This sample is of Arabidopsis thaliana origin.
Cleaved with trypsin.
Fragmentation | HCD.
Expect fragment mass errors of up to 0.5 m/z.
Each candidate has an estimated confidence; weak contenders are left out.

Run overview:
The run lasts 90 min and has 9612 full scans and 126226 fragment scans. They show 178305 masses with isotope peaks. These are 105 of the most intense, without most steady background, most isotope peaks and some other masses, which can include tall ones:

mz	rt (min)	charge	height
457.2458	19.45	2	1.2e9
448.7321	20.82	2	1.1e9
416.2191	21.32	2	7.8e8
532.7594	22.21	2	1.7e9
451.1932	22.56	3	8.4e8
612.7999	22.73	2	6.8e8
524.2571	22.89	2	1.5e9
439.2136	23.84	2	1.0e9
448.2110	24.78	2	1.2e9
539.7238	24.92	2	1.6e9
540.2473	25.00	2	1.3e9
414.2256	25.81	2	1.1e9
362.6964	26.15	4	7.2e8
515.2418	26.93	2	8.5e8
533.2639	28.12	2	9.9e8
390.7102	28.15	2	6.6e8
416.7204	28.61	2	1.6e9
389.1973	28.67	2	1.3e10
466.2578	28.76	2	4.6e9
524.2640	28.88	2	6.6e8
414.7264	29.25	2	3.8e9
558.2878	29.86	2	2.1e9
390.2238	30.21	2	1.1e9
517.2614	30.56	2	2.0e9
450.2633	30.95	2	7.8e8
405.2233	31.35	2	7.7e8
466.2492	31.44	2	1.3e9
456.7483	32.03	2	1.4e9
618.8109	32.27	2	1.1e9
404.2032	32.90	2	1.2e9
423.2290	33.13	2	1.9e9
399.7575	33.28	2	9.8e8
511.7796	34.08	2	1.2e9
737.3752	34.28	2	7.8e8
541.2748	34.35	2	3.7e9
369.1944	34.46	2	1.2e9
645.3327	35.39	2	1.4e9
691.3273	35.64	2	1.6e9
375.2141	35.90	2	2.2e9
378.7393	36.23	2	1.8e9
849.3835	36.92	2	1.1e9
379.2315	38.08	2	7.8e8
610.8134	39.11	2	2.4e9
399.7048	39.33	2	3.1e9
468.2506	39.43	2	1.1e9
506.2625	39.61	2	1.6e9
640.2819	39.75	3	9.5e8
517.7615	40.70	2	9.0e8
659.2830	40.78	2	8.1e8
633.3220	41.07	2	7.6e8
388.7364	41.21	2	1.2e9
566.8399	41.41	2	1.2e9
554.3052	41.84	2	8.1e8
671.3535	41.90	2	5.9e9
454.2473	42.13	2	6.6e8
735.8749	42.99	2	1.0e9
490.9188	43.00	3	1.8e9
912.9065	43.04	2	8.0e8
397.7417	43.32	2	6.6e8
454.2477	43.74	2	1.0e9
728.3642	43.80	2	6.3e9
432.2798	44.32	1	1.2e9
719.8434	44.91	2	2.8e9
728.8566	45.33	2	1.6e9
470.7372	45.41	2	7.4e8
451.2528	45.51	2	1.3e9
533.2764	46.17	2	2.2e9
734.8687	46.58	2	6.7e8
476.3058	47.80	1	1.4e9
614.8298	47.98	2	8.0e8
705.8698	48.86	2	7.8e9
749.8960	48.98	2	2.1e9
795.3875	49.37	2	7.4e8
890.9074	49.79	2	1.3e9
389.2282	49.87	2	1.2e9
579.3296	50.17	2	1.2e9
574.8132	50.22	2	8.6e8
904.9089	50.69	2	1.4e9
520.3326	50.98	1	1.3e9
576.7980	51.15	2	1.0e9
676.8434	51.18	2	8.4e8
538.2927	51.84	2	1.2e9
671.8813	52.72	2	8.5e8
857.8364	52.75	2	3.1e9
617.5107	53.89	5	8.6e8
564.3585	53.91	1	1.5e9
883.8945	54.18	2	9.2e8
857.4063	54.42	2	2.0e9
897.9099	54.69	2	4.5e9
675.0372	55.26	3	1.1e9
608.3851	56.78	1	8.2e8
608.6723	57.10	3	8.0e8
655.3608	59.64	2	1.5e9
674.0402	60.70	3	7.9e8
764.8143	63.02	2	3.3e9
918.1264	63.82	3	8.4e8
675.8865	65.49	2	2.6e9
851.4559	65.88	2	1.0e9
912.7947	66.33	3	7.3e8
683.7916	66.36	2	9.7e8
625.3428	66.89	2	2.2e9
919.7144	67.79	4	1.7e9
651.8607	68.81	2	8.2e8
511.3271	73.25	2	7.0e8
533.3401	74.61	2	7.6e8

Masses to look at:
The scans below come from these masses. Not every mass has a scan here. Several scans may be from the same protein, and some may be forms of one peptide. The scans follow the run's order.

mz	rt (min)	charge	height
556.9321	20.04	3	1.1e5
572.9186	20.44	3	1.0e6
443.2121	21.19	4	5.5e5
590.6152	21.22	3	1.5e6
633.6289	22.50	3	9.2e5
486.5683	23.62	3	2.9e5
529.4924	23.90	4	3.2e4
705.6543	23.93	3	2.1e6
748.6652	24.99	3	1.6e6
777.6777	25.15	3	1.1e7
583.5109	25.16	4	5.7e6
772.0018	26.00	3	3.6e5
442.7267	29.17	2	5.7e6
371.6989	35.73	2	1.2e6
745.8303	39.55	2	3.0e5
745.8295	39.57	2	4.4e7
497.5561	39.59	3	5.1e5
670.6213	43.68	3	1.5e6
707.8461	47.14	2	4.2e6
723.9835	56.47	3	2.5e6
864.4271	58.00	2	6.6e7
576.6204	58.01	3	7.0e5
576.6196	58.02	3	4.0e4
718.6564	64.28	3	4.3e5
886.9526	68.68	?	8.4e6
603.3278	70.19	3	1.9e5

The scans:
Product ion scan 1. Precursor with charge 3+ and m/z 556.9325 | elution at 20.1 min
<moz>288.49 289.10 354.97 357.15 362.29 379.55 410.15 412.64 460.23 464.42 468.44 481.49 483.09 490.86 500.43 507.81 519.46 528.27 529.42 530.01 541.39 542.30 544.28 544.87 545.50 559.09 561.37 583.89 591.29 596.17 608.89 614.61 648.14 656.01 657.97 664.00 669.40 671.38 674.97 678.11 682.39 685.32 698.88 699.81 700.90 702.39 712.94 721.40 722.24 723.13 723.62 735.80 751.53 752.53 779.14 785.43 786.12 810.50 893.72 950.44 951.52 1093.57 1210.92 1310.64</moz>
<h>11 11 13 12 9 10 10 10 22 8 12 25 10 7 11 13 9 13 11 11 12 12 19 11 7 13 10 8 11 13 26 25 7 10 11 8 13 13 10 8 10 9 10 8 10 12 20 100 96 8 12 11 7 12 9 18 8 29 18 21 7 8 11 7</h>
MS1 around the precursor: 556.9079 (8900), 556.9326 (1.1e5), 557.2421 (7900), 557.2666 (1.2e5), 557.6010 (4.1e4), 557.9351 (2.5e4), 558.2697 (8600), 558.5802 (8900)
Peak annotations:
- 721.40: y15^2+
- 481.49: y15^3+
- 460.23: y5
- 950.44: y11
- 544.28: y12^2+
- 785.43: y16^2+
- 702.39: b6-17
- 289.10: y3
- 519.46: b10^2+
- 951.52: y11 iso1
Sequences that fit:
1. VKPEQHGGGFGDNGGGR	0.99

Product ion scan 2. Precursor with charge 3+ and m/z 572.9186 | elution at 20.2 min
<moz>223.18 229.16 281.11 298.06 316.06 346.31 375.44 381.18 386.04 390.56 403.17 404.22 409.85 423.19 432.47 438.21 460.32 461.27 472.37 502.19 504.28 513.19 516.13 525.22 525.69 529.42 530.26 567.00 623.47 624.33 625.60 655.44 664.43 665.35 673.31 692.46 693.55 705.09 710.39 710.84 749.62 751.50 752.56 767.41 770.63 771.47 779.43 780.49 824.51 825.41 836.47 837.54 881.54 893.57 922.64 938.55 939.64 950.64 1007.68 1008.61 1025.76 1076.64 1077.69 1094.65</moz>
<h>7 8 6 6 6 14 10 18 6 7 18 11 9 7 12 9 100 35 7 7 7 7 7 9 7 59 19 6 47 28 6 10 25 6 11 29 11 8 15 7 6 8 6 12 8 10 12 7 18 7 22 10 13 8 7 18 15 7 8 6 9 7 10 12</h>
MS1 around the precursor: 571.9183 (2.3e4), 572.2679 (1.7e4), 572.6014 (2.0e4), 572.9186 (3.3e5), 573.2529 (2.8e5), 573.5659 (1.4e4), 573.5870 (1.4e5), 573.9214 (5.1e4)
Peak annotations:
- 460.32: y6
- 529.42: b7
- 623.47: y7 or y15^2+
- 461.27: y6 iso1
- 692.46: b8
- 664.43: a8
- 836.47: b10
- 530.26: b7 iso1
- 824.51: y10
- 938.55: y12
- 710.39: y8
- 346.31: y4
- 881.54: y11
- 767.41: y9
- 432.47: y11-18^2+
- 1094.65: b14
- 779.43: b9
- 693.55: b8 iso1
- 837.54: b10 iso1
- 409.85: b10-18^2+
- 1007.68: b13
- 751.50: a9
- 893.57: b11
- 950.64: b12
- 472.37: b6
- 1076.64: b14-18
- 780.49: b9 iso1
- 825.41: y10 iso1
- 1008.61: b13 iso1
Sequences that fit:
1. RSGGGGGYSGGGGSYGGGGGR	0.99

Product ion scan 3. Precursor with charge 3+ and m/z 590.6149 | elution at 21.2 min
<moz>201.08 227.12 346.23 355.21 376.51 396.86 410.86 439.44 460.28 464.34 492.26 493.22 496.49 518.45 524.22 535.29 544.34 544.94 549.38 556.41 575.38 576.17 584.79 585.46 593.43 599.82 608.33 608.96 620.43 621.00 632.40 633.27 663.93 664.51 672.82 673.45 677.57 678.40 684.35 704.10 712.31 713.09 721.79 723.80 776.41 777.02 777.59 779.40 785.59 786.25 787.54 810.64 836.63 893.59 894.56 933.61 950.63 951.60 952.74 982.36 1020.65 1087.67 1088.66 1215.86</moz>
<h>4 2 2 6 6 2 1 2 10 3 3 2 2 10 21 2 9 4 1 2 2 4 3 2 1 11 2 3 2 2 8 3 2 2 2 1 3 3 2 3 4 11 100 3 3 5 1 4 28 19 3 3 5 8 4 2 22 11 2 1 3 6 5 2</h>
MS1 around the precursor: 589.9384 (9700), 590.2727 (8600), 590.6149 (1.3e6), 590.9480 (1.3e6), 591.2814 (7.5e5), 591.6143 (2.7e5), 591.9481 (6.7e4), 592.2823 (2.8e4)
Relative to scan 1, the neutral mass is about 101.05 Da heavier. Recurring here: that scan's y5, y11, y12^2+, y15^2+ and y16^2+.
Peak annotations:
- 721.79: y15^2+
- 785.59: y16^2+
- 950.63: y11
- 524.22: y16^3+
- 713.09: b14^2+
- 951.60: y11 iso1
- 460.28: y5
- 544.34: y12^2+
- 632.40: y7
- 893.59: y10
- 1087.67: y12
- 836.63: y9
- 1088.66: y12 iso1
- 201.08: b2
- 894.56: y10 iso1
- 779.40: y8
- 633.27: y7 iso1
- 346.23: y4
- 608.33: y13^2+
- 575.38: y6
Sequences that fit:
1. TVKPEQHGGGFGDNGGGR	0.99

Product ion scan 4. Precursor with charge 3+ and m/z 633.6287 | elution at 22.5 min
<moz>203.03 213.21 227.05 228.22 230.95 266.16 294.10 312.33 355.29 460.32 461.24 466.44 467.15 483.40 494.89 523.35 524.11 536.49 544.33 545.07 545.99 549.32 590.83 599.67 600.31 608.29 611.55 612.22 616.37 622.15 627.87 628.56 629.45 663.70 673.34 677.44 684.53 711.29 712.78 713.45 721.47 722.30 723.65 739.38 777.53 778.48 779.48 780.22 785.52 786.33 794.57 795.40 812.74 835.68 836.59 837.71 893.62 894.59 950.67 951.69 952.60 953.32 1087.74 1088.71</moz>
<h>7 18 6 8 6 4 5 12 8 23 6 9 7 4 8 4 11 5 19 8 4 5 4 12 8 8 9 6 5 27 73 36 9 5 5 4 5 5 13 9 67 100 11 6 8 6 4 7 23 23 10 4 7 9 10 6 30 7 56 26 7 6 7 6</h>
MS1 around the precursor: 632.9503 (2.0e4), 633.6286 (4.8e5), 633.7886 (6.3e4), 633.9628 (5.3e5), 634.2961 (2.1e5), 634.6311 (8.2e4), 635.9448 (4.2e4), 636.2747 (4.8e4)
Compared with scan 3, this peptide measures about 129.04 Da heavier. The peaks in common include scan 3's y5, y9, y10, y11, y12, y12^2+, y15^2+ and y16^2+. Shifted by that mass, divided by the ion's charge: that scan's b14^2+ to 777.53 (b15^2+ here).
Peak annotations:
- 627.87: p-18^3+
- 721.47: y15^2+
- 950.67: y11
- 893.62: y10
- 951.69: y11 iso1
- 460.32: y5
- 785.52: y16^2+
- 544.33: y12^2+
- 213.21: b2-18
- 599.67: y13-18^2+
- 312.33: b3-18
- 836.59: y9
- 794.57: b7-18
- 777.53: b15^2+
- 1087.74: y12
- 894.59: y10 iso1
- 812.74: b7
- 461.24: y5 iso1
- 1088.71: y12 iso1
- 837.71: y9 iso1
- 684.53: b6
- 795.40: b7-18 iso1
Sequences that fit:
1. ETVKPEQHGGGFGDNGGGR	0.99

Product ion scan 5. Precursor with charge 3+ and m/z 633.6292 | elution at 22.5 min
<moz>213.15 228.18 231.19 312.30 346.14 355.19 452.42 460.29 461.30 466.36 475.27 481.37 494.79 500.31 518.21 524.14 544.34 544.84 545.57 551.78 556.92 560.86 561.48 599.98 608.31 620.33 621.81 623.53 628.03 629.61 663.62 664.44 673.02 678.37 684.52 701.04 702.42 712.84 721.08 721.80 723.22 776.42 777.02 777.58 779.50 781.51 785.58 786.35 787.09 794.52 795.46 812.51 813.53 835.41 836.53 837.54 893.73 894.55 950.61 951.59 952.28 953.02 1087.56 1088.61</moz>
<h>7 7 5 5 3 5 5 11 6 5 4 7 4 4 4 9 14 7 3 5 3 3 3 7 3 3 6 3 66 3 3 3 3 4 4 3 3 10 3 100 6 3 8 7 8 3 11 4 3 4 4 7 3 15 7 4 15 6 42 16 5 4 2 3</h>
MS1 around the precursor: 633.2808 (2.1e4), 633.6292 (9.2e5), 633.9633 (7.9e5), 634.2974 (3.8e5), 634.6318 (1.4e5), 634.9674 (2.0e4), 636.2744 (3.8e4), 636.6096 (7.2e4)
Same precursor as scan 4 and at about the same time. The peaks in common include that scan's b7, y5, y10, y11, y12, y12^2+, y15^2+ and y16^2+.
Peak annotations:
- 721.80: y15^2+
- 628.03: p-18^3+
- 950.61: y11
- 951.59: y11 iso1
- 893.73: y10
- 544.34: y12^2+
- 460.29: y5
- 785.58: y16^2+
- 524.14: y16^3+ or b10-17^2+
- 779.50: y8
- 812.51: b7
- 894.55: y10 iso1
- 231.19: b2
- 312.30: b3-18
- 794.52: b7-18
- 684.52: b6
- 560.86: b11^2+
- 813.53: b7 iso1
- 673.02: y14^2+
- 1087.56: y12
Sequences that fit:
1. ETVKPEQHGGGFGDNGGGR	0.99

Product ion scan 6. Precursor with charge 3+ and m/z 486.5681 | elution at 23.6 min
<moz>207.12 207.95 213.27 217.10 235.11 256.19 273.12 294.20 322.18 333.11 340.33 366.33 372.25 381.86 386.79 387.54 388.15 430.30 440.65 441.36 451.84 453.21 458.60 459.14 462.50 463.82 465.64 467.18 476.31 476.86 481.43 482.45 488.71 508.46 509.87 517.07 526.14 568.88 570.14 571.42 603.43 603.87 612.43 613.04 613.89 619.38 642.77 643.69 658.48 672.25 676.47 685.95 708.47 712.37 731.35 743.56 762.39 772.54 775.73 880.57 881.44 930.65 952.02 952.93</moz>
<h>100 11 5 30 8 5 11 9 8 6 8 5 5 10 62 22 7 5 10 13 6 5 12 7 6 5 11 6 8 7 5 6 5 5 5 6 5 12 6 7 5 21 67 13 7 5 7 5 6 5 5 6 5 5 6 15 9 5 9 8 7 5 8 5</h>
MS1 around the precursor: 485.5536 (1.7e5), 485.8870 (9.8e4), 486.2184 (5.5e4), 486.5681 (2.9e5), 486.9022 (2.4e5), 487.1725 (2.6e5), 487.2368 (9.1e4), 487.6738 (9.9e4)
Peak annotations:
- 207.12: a2
- 612.43: y12^2+
- 386.79: b8^2+
- 217.10: b2-18
- 743.56: y7
- 568.88: y11^2+
- 440.65: y8^2+
- 294.20: y2 or a3
- 235.11: b2
- 322.18: b3
- 476.31: y9^2+
- 880.57: y8
- 685.95: y13^2+
- 372.25: y7^2+
Sequences that fit:
1. SFSGQAHGHSPAFK	0.99

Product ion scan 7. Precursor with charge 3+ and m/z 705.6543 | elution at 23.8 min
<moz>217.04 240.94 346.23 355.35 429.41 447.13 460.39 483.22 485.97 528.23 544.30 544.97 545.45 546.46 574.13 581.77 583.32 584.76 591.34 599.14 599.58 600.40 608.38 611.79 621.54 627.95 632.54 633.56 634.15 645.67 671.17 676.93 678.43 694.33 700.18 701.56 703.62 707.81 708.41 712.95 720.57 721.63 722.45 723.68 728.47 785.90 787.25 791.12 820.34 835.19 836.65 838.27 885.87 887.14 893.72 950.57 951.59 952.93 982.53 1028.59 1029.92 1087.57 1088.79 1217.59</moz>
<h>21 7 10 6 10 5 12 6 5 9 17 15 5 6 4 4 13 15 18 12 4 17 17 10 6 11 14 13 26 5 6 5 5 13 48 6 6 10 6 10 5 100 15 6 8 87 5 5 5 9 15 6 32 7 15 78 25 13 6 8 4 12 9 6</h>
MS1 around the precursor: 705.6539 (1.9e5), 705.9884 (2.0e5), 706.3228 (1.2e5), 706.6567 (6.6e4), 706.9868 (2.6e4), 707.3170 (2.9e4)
Against scan 5, this peptide measures about 216.08 Da heavier. Shared peaks include scan 5's y5, y10, y11, y12, y12^2+ and y15^2+. Moved by the same mass: scan 5's b7 to 1028.59 (b9 here).
Peak annotations:
- 721.63: y15^2+
- 950.57: y11
- 885.87: y18^2+ or b17^2+
- 951.59: y11 iso1
- 217.04: b2
- 608.38: y13^2+
- 544.30: y12^2+
- 836.65: y9
- 893.72: y10
- 632.54: y7
- 583.32: b10^2+
- 1087.57: y12
- 460.39: y5
- 611.79: b11^2+
- 429.41: b4-18
- 346.23: b3 or y4
- 835.19: y17^2+
- 528.23: b5-18
- 1028.59: b9
- 546.46: b5
- 676.93: y20^3+
- 599.58: y13-18^2+
Sequences that fit:
1. SEETVKPEQHGGGFGDNGGGR	0.99

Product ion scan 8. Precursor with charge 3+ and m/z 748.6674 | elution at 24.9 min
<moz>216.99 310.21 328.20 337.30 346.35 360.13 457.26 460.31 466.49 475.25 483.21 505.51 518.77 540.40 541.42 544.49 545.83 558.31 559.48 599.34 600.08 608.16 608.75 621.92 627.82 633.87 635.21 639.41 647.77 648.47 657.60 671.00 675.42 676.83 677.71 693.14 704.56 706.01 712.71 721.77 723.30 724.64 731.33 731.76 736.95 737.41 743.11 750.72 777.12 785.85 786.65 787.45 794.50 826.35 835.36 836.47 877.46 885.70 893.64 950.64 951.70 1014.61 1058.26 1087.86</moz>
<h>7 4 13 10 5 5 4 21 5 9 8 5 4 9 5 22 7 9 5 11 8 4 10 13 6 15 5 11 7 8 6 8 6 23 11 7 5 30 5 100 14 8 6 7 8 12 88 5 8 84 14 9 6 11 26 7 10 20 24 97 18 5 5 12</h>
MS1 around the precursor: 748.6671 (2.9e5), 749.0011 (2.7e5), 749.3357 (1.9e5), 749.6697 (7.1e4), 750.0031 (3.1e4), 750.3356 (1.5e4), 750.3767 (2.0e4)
Against scan 7, the neutral mass is about 129.04 Da heavier. Shared peaks include that scan's y5, y10, y12^2+, y13^2+, y15^2+ and y17^2+. Moved by the same mass: that scan's b5 to 675.42 (b6 here).
Peak annotations:
- 721.77: y15^2+
- 743.11: p-18^3+
- 785.85: y16^2+
- 706.01: y21^3+
- 835.36: y17^2+
- 893.64: y10
- 544.49: y12^2+
- 460.31: y5
- 885.70: y18^2+
- 633.87: y19^3+ or b18^3+
- 328.20: b3-18 or y4-18
- 608.75: y13^2+
- 558.31: b5-18 or y6-17
- 475.25: b4
- 724.64: b14-18^2+
- 657.60: b6-18
- 675.42: b6
- 1014.61: y20^2+
- 1058.26: y21^2+
- 457.26: b4-18
Sequences that fit:
1. ESEETVKPEQHGGGFGDNGGGR	0.99

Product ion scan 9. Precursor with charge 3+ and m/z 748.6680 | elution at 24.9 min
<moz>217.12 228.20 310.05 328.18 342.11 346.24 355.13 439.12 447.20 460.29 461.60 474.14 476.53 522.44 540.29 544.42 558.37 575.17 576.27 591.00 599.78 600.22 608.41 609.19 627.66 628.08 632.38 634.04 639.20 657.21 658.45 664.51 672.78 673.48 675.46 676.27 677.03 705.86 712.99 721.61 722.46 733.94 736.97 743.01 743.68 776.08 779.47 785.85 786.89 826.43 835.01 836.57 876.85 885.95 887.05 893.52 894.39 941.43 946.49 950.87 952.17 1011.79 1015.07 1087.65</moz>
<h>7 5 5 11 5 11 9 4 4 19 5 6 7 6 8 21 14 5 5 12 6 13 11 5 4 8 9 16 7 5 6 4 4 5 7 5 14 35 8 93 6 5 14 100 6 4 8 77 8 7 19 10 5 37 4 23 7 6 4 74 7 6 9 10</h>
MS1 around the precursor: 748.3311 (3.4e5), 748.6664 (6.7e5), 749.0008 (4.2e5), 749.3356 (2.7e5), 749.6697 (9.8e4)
Same precursor as scan 8 and at about the same time. The peaks in common include scan 8's y5, y10, y12^2+, y13^2+, y15^2+, y16^2+, y17^2+ and y21^3+.
Peak annotations:
- 743.01: p-18^3+
- 721.61: y15^2+
- 785.85: y16^2+
- 705.86: y21^3+
- 893.52: y10
- 544.42: y12^2+
- 835.01: y17^2+
- 460.29: y5
- 634.04: y19^3+ or b18^3+
- 558.37: b5-18 or y6-17
- 591.00: y18^3+
- 346.24: y4 or b3
- 328.18: b3-18 or y4-18
- 608.41: y13^2+
- 836.57: y9
- 1087.65: y12
- 632.38: y7
- 779.47: y8
- 675.46: b6
- 894.39: y10 iso1
- 217.12: b2
- 576.27: b5
Sequences that fit:
1. ESEETVKPEQHGGGFGDNGGGR	0.99

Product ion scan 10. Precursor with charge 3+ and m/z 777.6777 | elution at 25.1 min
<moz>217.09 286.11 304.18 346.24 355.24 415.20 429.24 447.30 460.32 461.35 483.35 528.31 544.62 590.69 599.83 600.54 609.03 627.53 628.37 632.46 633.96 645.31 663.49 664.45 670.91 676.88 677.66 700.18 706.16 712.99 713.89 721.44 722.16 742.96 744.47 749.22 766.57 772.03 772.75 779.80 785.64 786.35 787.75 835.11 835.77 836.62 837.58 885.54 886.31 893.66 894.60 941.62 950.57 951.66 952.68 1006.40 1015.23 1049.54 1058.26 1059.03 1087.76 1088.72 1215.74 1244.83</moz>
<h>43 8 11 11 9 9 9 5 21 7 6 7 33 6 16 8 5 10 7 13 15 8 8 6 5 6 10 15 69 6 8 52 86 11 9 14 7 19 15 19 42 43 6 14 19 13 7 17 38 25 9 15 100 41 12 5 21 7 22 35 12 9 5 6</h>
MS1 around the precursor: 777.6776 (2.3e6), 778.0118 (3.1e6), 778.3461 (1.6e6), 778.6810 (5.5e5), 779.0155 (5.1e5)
Against scan 9, the neutral mass is about 87.03 Da heavier. The peaks in common include that scan's y5, y7, y10, y12, y12^2+, y15^2+, y16^2+ and y17^2+. Shifted by that mass: that scan's b2 to 304.18 (b3 here), b5 to 663.49 (b6 here).
Peak annotations:
- 950.57: y11
- 721.44: y15^2+
- 217.09: b2
- 785.64: y16^2+
- 951.66: y11 iso1
- 544.62: y12^2+
- 893.66: y10
- 1058.26: y21^2+
- 460.32: y5
- 772.03: p-18^3+
- 885.54: y18^2+
- 633.96: y19^3+
- 835.11: y17^2+
- 632.46: y7
- 1087.76: y12
- 346.24: y4
- 304.18: b3
- 1088.72: y12 iso1
- 894.60: y10 iso1
- 415.20: b4-18
- 744.47: b7-18
- 645.31: b6-18
- 286.11: b3-18
- 663.49: b6
- 461.35: y5 iso1
- 676.88: y20^3+
- 1244.83: b11
- 447.30: y10^2+
- 1215.74: y13
Sequences that fit:
1. SESEETVKPEQHGGGFGDNGGGR	0.99

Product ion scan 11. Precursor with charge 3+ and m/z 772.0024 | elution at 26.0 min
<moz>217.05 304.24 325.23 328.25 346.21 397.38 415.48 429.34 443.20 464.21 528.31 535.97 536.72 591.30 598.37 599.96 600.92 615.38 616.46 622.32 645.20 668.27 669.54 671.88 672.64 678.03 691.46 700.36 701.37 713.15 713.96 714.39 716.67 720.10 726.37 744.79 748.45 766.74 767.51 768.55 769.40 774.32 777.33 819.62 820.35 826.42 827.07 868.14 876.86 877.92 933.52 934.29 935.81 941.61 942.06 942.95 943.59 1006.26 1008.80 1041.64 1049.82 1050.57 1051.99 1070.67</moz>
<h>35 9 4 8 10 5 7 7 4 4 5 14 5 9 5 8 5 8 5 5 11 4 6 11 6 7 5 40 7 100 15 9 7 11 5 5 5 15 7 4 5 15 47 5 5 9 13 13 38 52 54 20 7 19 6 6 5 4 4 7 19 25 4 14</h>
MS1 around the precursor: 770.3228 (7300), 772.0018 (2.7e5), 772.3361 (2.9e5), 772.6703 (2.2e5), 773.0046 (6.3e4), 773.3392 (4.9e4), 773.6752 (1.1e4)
Compared with scan 10, the neutral mass is about 17.03 Da lighter. Shared peaks include that scan's b2, b3 and y4. Shifted by that mass, divided by the ion's charge: that scan's y5 to 443.20, y7 to 615.38, y11 to 933.52, y12^2+ to 535.97, y15^2+ to 713.15.
Peak annotations:
- 713.15: y15^2+
- 933.52: y11
- 777.33: y16^2+ or b15^2+
- 700.36: y21^3+
- 876.86: y18^2+
- 217.05: b2
- 941.61: y19^2+
- 1049.82: y21^2+
- 535.97: y12^2+
- 1070.67: b22^2+ or y12
- 868.14: y18-18^2+
- 645.20: b6-18
- 720.10: b13^2+
- 346.21: y4
- 304.24: b3
- 826.42: y17^2+
- 615.38: y7
- 599.96: y13^2+
- 328.25: y4-18
- 691.46: b12^2+
- 598.37: y7-17
- 819.62: y9
- 748.45: b14^2+
- 1006.26: y20^2+
- 443.20: y5
Sequences that fit:
1. SESEETVKPEQHGGGFGDN[Ammonia-loss]GGGR	0.70

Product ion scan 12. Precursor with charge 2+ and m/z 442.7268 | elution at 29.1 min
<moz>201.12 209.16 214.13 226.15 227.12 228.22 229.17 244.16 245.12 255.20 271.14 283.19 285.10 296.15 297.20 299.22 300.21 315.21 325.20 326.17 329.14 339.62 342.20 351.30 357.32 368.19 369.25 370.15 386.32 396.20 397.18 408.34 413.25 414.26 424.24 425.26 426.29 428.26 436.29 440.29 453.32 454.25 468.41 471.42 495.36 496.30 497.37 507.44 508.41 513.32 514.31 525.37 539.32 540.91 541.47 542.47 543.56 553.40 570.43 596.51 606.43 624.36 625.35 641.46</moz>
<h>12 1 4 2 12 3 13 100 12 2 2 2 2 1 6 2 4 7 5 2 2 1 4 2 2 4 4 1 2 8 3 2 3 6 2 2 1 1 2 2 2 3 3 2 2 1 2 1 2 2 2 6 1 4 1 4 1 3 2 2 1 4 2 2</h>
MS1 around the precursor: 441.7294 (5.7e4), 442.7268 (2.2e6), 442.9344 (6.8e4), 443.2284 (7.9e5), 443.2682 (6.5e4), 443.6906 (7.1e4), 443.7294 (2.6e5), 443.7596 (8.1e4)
Peak annotations:
- 244.16: y2 or b3
- 227.12: y2-17 or b3-17
Sequences that fit:
1. SGVPDGQPK	0.80

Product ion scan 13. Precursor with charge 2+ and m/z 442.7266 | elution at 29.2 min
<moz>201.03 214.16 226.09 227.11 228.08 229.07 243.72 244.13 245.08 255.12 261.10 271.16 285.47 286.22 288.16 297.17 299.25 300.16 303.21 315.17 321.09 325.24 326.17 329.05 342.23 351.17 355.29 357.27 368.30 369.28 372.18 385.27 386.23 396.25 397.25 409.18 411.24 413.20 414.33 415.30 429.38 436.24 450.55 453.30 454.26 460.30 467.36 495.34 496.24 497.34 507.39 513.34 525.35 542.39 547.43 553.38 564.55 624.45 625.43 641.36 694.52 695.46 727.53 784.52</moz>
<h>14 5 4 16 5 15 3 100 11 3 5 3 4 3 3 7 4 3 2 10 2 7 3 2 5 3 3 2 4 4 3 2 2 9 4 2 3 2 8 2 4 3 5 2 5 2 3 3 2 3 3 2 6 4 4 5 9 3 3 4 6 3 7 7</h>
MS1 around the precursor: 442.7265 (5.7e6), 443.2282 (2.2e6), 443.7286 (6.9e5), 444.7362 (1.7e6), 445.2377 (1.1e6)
Peak annotations:
- 244.13: y2 or b3
- 227.11: y2-17 or b3-17
- 372.18: y3
- 513.34: b6
Sequences that fit:
1. SGVPDGQPK	0.99

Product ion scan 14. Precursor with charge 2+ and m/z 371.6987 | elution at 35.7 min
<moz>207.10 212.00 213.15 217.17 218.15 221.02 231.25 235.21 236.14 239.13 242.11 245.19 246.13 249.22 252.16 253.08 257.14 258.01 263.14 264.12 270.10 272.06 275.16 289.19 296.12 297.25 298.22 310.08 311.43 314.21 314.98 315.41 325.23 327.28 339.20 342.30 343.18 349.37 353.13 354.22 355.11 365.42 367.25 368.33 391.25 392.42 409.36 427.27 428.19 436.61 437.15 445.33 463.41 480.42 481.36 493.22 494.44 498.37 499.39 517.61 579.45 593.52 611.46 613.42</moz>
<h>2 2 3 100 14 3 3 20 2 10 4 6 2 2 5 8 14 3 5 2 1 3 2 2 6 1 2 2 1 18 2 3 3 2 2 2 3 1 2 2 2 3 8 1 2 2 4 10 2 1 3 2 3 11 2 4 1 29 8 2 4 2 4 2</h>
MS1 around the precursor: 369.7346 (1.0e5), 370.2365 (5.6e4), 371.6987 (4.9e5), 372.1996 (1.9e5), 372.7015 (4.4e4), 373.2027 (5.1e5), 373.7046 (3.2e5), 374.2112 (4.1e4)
Peak annotations: nothing assigned
Sequences that fit: unassigned

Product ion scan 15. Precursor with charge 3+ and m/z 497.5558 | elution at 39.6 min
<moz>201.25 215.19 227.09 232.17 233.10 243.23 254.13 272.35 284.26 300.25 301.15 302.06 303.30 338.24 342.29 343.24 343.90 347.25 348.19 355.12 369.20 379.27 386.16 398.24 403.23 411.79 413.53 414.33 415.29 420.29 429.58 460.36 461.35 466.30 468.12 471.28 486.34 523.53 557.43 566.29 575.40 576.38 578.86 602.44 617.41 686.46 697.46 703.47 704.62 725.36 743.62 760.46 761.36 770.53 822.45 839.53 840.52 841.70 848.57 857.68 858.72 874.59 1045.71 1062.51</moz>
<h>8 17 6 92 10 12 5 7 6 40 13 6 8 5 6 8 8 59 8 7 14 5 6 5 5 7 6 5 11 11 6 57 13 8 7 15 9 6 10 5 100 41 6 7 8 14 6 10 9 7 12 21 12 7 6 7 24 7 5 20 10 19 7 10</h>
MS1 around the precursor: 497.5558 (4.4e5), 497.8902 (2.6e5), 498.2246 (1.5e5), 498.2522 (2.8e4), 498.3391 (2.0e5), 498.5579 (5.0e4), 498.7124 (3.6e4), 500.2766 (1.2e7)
Peak annotations:
- 575.40: y5
- 232.17: y2
- 347.25: y3
- 460.36: y4
- 576.38: y5 iso1
- 300.25: b3
- 760.46: y7
- 874.59: y8
- 215.19: y2-17 or b4^2+
- 686.46: y6-17
- 461.35: y4 iso1
- 761.36: y7 iso1
- 703.47: y6
- 1062.51: y10
- 557.43: y5-18
- 486.34: b5
- 617.41: b6
- 272.35: a3
Sequences that fit:
1. DAIEGMNGQDLDGR	0.99

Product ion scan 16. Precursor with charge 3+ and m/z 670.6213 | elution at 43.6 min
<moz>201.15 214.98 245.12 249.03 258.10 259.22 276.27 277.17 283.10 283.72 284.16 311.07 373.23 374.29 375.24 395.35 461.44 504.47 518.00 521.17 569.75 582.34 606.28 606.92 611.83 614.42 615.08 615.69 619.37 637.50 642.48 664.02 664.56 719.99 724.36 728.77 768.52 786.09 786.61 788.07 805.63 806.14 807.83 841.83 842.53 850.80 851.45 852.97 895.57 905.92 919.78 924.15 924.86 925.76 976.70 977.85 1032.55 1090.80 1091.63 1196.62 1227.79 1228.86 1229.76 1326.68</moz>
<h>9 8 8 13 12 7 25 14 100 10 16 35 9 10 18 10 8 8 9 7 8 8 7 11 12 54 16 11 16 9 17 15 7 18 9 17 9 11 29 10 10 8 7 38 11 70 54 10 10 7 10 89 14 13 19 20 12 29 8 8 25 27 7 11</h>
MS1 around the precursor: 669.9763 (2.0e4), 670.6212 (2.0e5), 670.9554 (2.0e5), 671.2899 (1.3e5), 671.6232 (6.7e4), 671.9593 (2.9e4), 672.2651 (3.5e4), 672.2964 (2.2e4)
Peak annotations:
- 283.10: a2
- 924.15: y15^2+
- 850.80: y14^2+
- 614.42: y10^2+
- 311.07: b2
- 1227.79: y10
- 276.27: y2
- 976.70: y8
- 375.24: y3
- 728.77: y12^2+
- 619.37: y5
- 664.02: y11^2+
- 786.09: y13^2+
- 1326.68: y11
- 805.63: y6
- 518.00: b8^2+
- 504.47: y4
Sequences that fit:
1. YFEDEVHNGNWDEVEK	0.99

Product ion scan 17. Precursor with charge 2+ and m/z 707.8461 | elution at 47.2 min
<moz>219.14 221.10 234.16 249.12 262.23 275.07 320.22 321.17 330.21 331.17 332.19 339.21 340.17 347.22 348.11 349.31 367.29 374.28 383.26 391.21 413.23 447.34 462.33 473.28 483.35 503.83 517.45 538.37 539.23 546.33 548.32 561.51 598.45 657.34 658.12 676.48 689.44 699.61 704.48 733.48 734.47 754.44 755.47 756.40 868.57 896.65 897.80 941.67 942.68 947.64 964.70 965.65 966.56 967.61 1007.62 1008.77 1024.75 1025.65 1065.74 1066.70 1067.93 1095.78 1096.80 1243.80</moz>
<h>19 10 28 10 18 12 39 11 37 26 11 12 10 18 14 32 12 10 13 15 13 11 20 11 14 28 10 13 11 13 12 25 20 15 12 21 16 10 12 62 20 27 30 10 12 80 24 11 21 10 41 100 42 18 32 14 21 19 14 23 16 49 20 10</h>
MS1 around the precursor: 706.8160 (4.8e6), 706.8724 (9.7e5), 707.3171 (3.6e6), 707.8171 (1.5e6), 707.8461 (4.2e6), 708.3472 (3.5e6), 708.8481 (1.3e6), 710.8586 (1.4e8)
Peak annotations:
- 896.65: y8
- 733.48: y7
- 1095.78: y10
- 320.22: b3
- 1007.62: y9-17
- 349.31: y3
- 234.16: y2
- 561.51: y5
- 897.80: y8 iso1
- 1066.70: b10
- 1024.75: y9
- 676.48: y6
- 462.33: y4
- 1096.80: y10 iso1
- 734.47: y7 iso1
- 391.21: b4
- 1008.77: y9-17 iso1
- 367.29: y7^2+
Sequences that fit:
1. TAFAQYGDVIDSK	0.99

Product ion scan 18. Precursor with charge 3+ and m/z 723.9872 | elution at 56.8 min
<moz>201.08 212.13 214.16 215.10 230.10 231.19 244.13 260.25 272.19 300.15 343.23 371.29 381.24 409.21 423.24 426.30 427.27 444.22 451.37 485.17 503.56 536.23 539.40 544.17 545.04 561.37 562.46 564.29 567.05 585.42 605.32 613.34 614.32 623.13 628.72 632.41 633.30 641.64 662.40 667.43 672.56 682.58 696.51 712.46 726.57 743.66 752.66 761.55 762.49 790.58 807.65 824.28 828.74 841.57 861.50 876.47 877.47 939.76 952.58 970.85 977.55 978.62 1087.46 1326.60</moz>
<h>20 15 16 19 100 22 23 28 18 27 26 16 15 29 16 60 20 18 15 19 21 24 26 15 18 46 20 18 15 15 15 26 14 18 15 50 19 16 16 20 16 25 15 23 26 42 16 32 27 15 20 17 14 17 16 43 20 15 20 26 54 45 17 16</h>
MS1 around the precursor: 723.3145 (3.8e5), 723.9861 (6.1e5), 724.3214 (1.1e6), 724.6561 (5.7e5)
Peak annotations:
- 230.10: b2
- 426.30: b4-18
- 977.55: y9
- 632.41: y6
- 561.37: y5
- 876.47: y8
- 761.55: y7
- 260.25: y2
- 343.23: b3
- 539.40: b5-18
- 807.65: y14^2+
- 562.46: y5 iso1
- 877.47: y8 iso1
- 633.30: y6 iso1
- 444.22: b4
- 371.29: y3-18
- 1326.60: y12
- 696.51: b12-18^2+
- 212.13: b2-18
- 381.24: y7^2+
Sequences that fit:
1. DNLTLWTSDM[Oxidation]TDEAGDEIK	0.99

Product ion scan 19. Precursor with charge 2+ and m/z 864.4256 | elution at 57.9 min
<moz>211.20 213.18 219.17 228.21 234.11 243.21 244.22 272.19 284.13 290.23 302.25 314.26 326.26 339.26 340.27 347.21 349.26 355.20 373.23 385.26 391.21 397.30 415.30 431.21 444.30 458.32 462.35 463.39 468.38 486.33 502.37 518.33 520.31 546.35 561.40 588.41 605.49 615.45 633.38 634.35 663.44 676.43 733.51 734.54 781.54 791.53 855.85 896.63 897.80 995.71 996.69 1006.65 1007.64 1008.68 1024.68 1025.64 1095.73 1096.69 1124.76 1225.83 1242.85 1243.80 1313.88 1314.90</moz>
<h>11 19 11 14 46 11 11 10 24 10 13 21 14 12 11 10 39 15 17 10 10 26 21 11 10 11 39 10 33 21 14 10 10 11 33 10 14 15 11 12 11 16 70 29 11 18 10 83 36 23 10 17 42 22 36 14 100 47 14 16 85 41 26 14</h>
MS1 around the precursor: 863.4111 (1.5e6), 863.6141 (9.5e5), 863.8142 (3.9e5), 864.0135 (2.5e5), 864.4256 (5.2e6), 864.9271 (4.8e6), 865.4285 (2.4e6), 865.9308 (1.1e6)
Relative to scan 17, the neutral mass is about 313.16 Da heavier. The peaks in common include that scan's y3, y4, y5, y6, y7, y8, y9 and y10. Moved by the same mass: that scan's b3 to 633.38 (b6 here).
Peak annotations:
- 1095.73: y10
- 1242.85: y11
- 896.63: y8
- 733.51: y7
- 1096.69: y10 iso1
- 234.11: y2
- 1243.80: y11 iso1
- 349.26: y3
- 462.35: y4
- 897.80: y8 iso1
- 1024.68: y9
- 468.38: b5-18
- 561.40: y5
- 734.54: y7 iso1
- 397.30: b4-18
- 1313.88: y12
- 995.71: b9
- 486.33: b5
- 415.30: b4
- 314.26: b3
- 1006.65: y9-18
- 676.43: y6
- 615.45: b6-18
- 1025.64: y9 iso1
- 1314.90: y12 iso1
- 605.49: a6
- 633.38: b6
- 458.32: a5
- 463.39: y4 iso1
- 996.69: b9 iso1
- 855.85: p-18^2+
- 444.30: y4-18
Sequences that fit:
1. ALETAFAQYGDVIDSK	0.99

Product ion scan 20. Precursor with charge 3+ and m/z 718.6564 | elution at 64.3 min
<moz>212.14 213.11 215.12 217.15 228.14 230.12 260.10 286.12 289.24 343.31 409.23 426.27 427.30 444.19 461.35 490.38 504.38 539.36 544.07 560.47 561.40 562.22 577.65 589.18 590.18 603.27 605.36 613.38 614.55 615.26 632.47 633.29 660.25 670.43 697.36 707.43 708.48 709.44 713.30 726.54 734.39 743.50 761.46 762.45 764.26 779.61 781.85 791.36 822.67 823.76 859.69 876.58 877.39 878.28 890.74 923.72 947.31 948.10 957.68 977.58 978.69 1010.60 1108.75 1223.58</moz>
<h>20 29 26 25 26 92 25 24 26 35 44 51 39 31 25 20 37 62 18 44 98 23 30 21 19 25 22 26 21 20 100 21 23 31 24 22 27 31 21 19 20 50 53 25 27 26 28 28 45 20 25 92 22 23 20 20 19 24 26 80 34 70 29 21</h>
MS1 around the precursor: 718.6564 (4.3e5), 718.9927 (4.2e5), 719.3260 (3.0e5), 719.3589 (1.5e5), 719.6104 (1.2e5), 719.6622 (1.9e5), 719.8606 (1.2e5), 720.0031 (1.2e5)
Compared with scan 18, the neutral mass is about 15.99 Da lighter. Recurring here: that scan's b2, b3, b4, y5, y6, y7, y8 and y9.
Peak annotations:
- 632.47: y6
- 561.40: y5
- 230.12: b2
- 876.58: y8
- 977.58: y9
- 539.36: b5-18
- 761.46: y7
- 743.50: b6
- 504.38: y4
- 343.31: b3
- 978.69: y9 iso1
- 444.19: b4
- 1108.75: y10
- 762.45: y7 iso1
- 948.10: b17^2+
- 697.36: b12^2+ or y13-18^2+
- 562.22: y5 iso1
- 877.39: y8 iso1
- 1223.58: y11
- 633.29: y6 iso1
- 212.14: b2-18
- 726.54: b6-17
Sequences that fit:
1. DNLTLWTSDMTDEAGDEIK	0.99

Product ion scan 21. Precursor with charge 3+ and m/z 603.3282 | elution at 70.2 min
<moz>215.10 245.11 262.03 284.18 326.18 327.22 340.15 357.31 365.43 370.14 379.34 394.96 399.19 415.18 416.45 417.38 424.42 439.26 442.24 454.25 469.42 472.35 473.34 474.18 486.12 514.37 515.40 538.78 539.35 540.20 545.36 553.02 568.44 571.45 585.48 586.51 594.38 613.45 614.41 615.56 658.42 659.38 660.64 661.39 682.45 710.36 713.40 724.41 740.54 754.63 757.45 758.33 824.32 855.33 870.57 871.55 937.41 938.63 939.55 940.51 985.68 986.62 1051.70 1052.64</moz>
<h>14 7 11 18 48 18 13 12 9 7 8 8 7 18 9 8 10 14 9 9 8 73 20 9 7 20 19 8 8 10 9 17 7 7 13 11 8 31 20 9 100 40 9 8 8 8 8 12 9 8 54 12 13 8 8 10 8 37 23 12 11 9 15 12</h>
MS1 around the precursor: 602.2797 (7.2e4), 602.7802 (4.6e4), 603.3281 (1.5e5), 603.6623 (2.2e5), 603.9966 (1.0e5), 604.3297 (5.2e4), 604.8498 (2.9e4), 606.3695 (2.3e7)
Peak annotations:
- 658.42: y6
- 472.35: y4
- 757.45: y7
- 659.38: y6 iso1
- 938.63: b9
- 613.45: b6
- 939.55: b9 iso1
- 473.34: y4 iso1
- 514.37: b5
- 1051.70: b10
- 215.10: b2
- 758.33: y7 iso1
- 1052.64: b10 iso1
- 357.31: y3-18 or a4
- 985.68: y9
- 870.57: y8
- 710.36: b7
- 855.33: y16^2+
- 379.34: y7^2+
- 682.45: a7
- 245.11: y2-17
Sequences that fit:
1. VN[Deamidated]GIEVPLDLVGEPLDK	0.95

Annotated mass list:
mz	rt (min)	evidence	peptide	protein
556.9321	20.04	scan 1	VKPEQHGGGFGDNGGGR	GRP3S
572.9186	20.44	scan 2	RSGGGGGYSGGGGSYGGGGGR	RBG7
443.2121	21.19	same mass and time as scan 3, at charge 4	TVKPEQHGGGFGDNGGGR	GRP3S
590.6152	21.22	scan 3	TVKPEQHGGGFGDNGGGR	GRP3S
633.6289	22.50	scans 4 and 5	ETVKPEQHGGGFGDNGGGR	GRP3S
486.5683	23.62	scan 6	SFSGQAHGHSPAFK	TPL
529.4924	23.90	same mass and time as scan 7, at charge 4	SEETVKPEQHGGGFGDNGGGR	GRP3S
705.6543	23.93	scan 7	SEETVKPEQHGGGFGDNGGGR	GRP3S
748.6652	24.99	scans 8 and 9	ESEETVKPEQHGGGFGDNGGGR	GRP3S
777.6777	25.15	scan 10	SESEETVKPEQHGGGFGDNGGGR	GRP3S
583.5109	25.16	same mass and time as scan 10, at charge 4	SESEETVKPEQHGGGFGDNGGGR	GRP3S
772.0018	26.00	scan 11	SESEETVKPEQHGGGFGDN[Ammonia-loss]GGGR (uncertain)	GRP3S, if the peptide is right
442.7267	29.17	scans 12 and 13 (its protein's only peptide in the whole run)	SGVPDGQPK	RWA2 (rests on one peptide)
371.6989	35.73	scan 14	not assigned	-
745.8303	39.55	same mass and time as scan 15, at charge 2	DAIEGMNGQDLDGR	RBG7
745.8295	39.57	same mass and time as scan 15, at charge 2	DAIEGMNGQDLDGR	RBG7
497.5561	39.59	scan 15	DAIEGMNGQDLDGR	RBG7
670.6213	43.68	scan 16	YFEDEVHNGNWDEVEK	TPL (or a close relative)
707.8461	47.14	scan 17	TAFAQYGDVIDSK	RBG7
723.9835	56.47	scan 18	DNLTLWTSDM[Oxidation]TDEAGDEIK	GRF3
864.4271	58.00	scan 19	ALETAFAQYGDVIDSK	RBG7
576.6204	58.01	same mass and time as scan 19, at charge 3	ALETAFAQYGDVIDSK	RBG7
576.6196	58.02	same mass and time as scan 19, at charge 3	ALETAFAQYGDVIDSK	RBG7
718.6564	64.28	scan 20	DNLTLWTSDMTDEAGDEIK	GRF3
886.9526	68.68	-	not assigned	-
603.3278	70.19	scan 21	VN[Deamidated]GIEVPLDLVGEPLDK	At1g32220

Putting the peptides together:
- Scans 1, 3, 4, 5, 7, 8, 9 and 10: 6 peptides of Glycine-rich protein 3 short isoform (GRP3S, Q9ZSJ6). These scans cover residues 29-51 of its 116 residues. Scan 11 may belong here too.
- Scans 2, 15, 17 and 19: 4 peptides of Glycine-rich RNA-binding protein 7 (RBG7, Q03250). These scans cover residues 23-38, 64-77 and 104-124 of its 176 residues.
- Scans 6 and 16: 2 peptides of Protein TOPLESS (TPL, Q94AI7). These scans cover residues 40-55 and 326-339 of its 1131 residues. 1 of the peptides could also come from a close relative.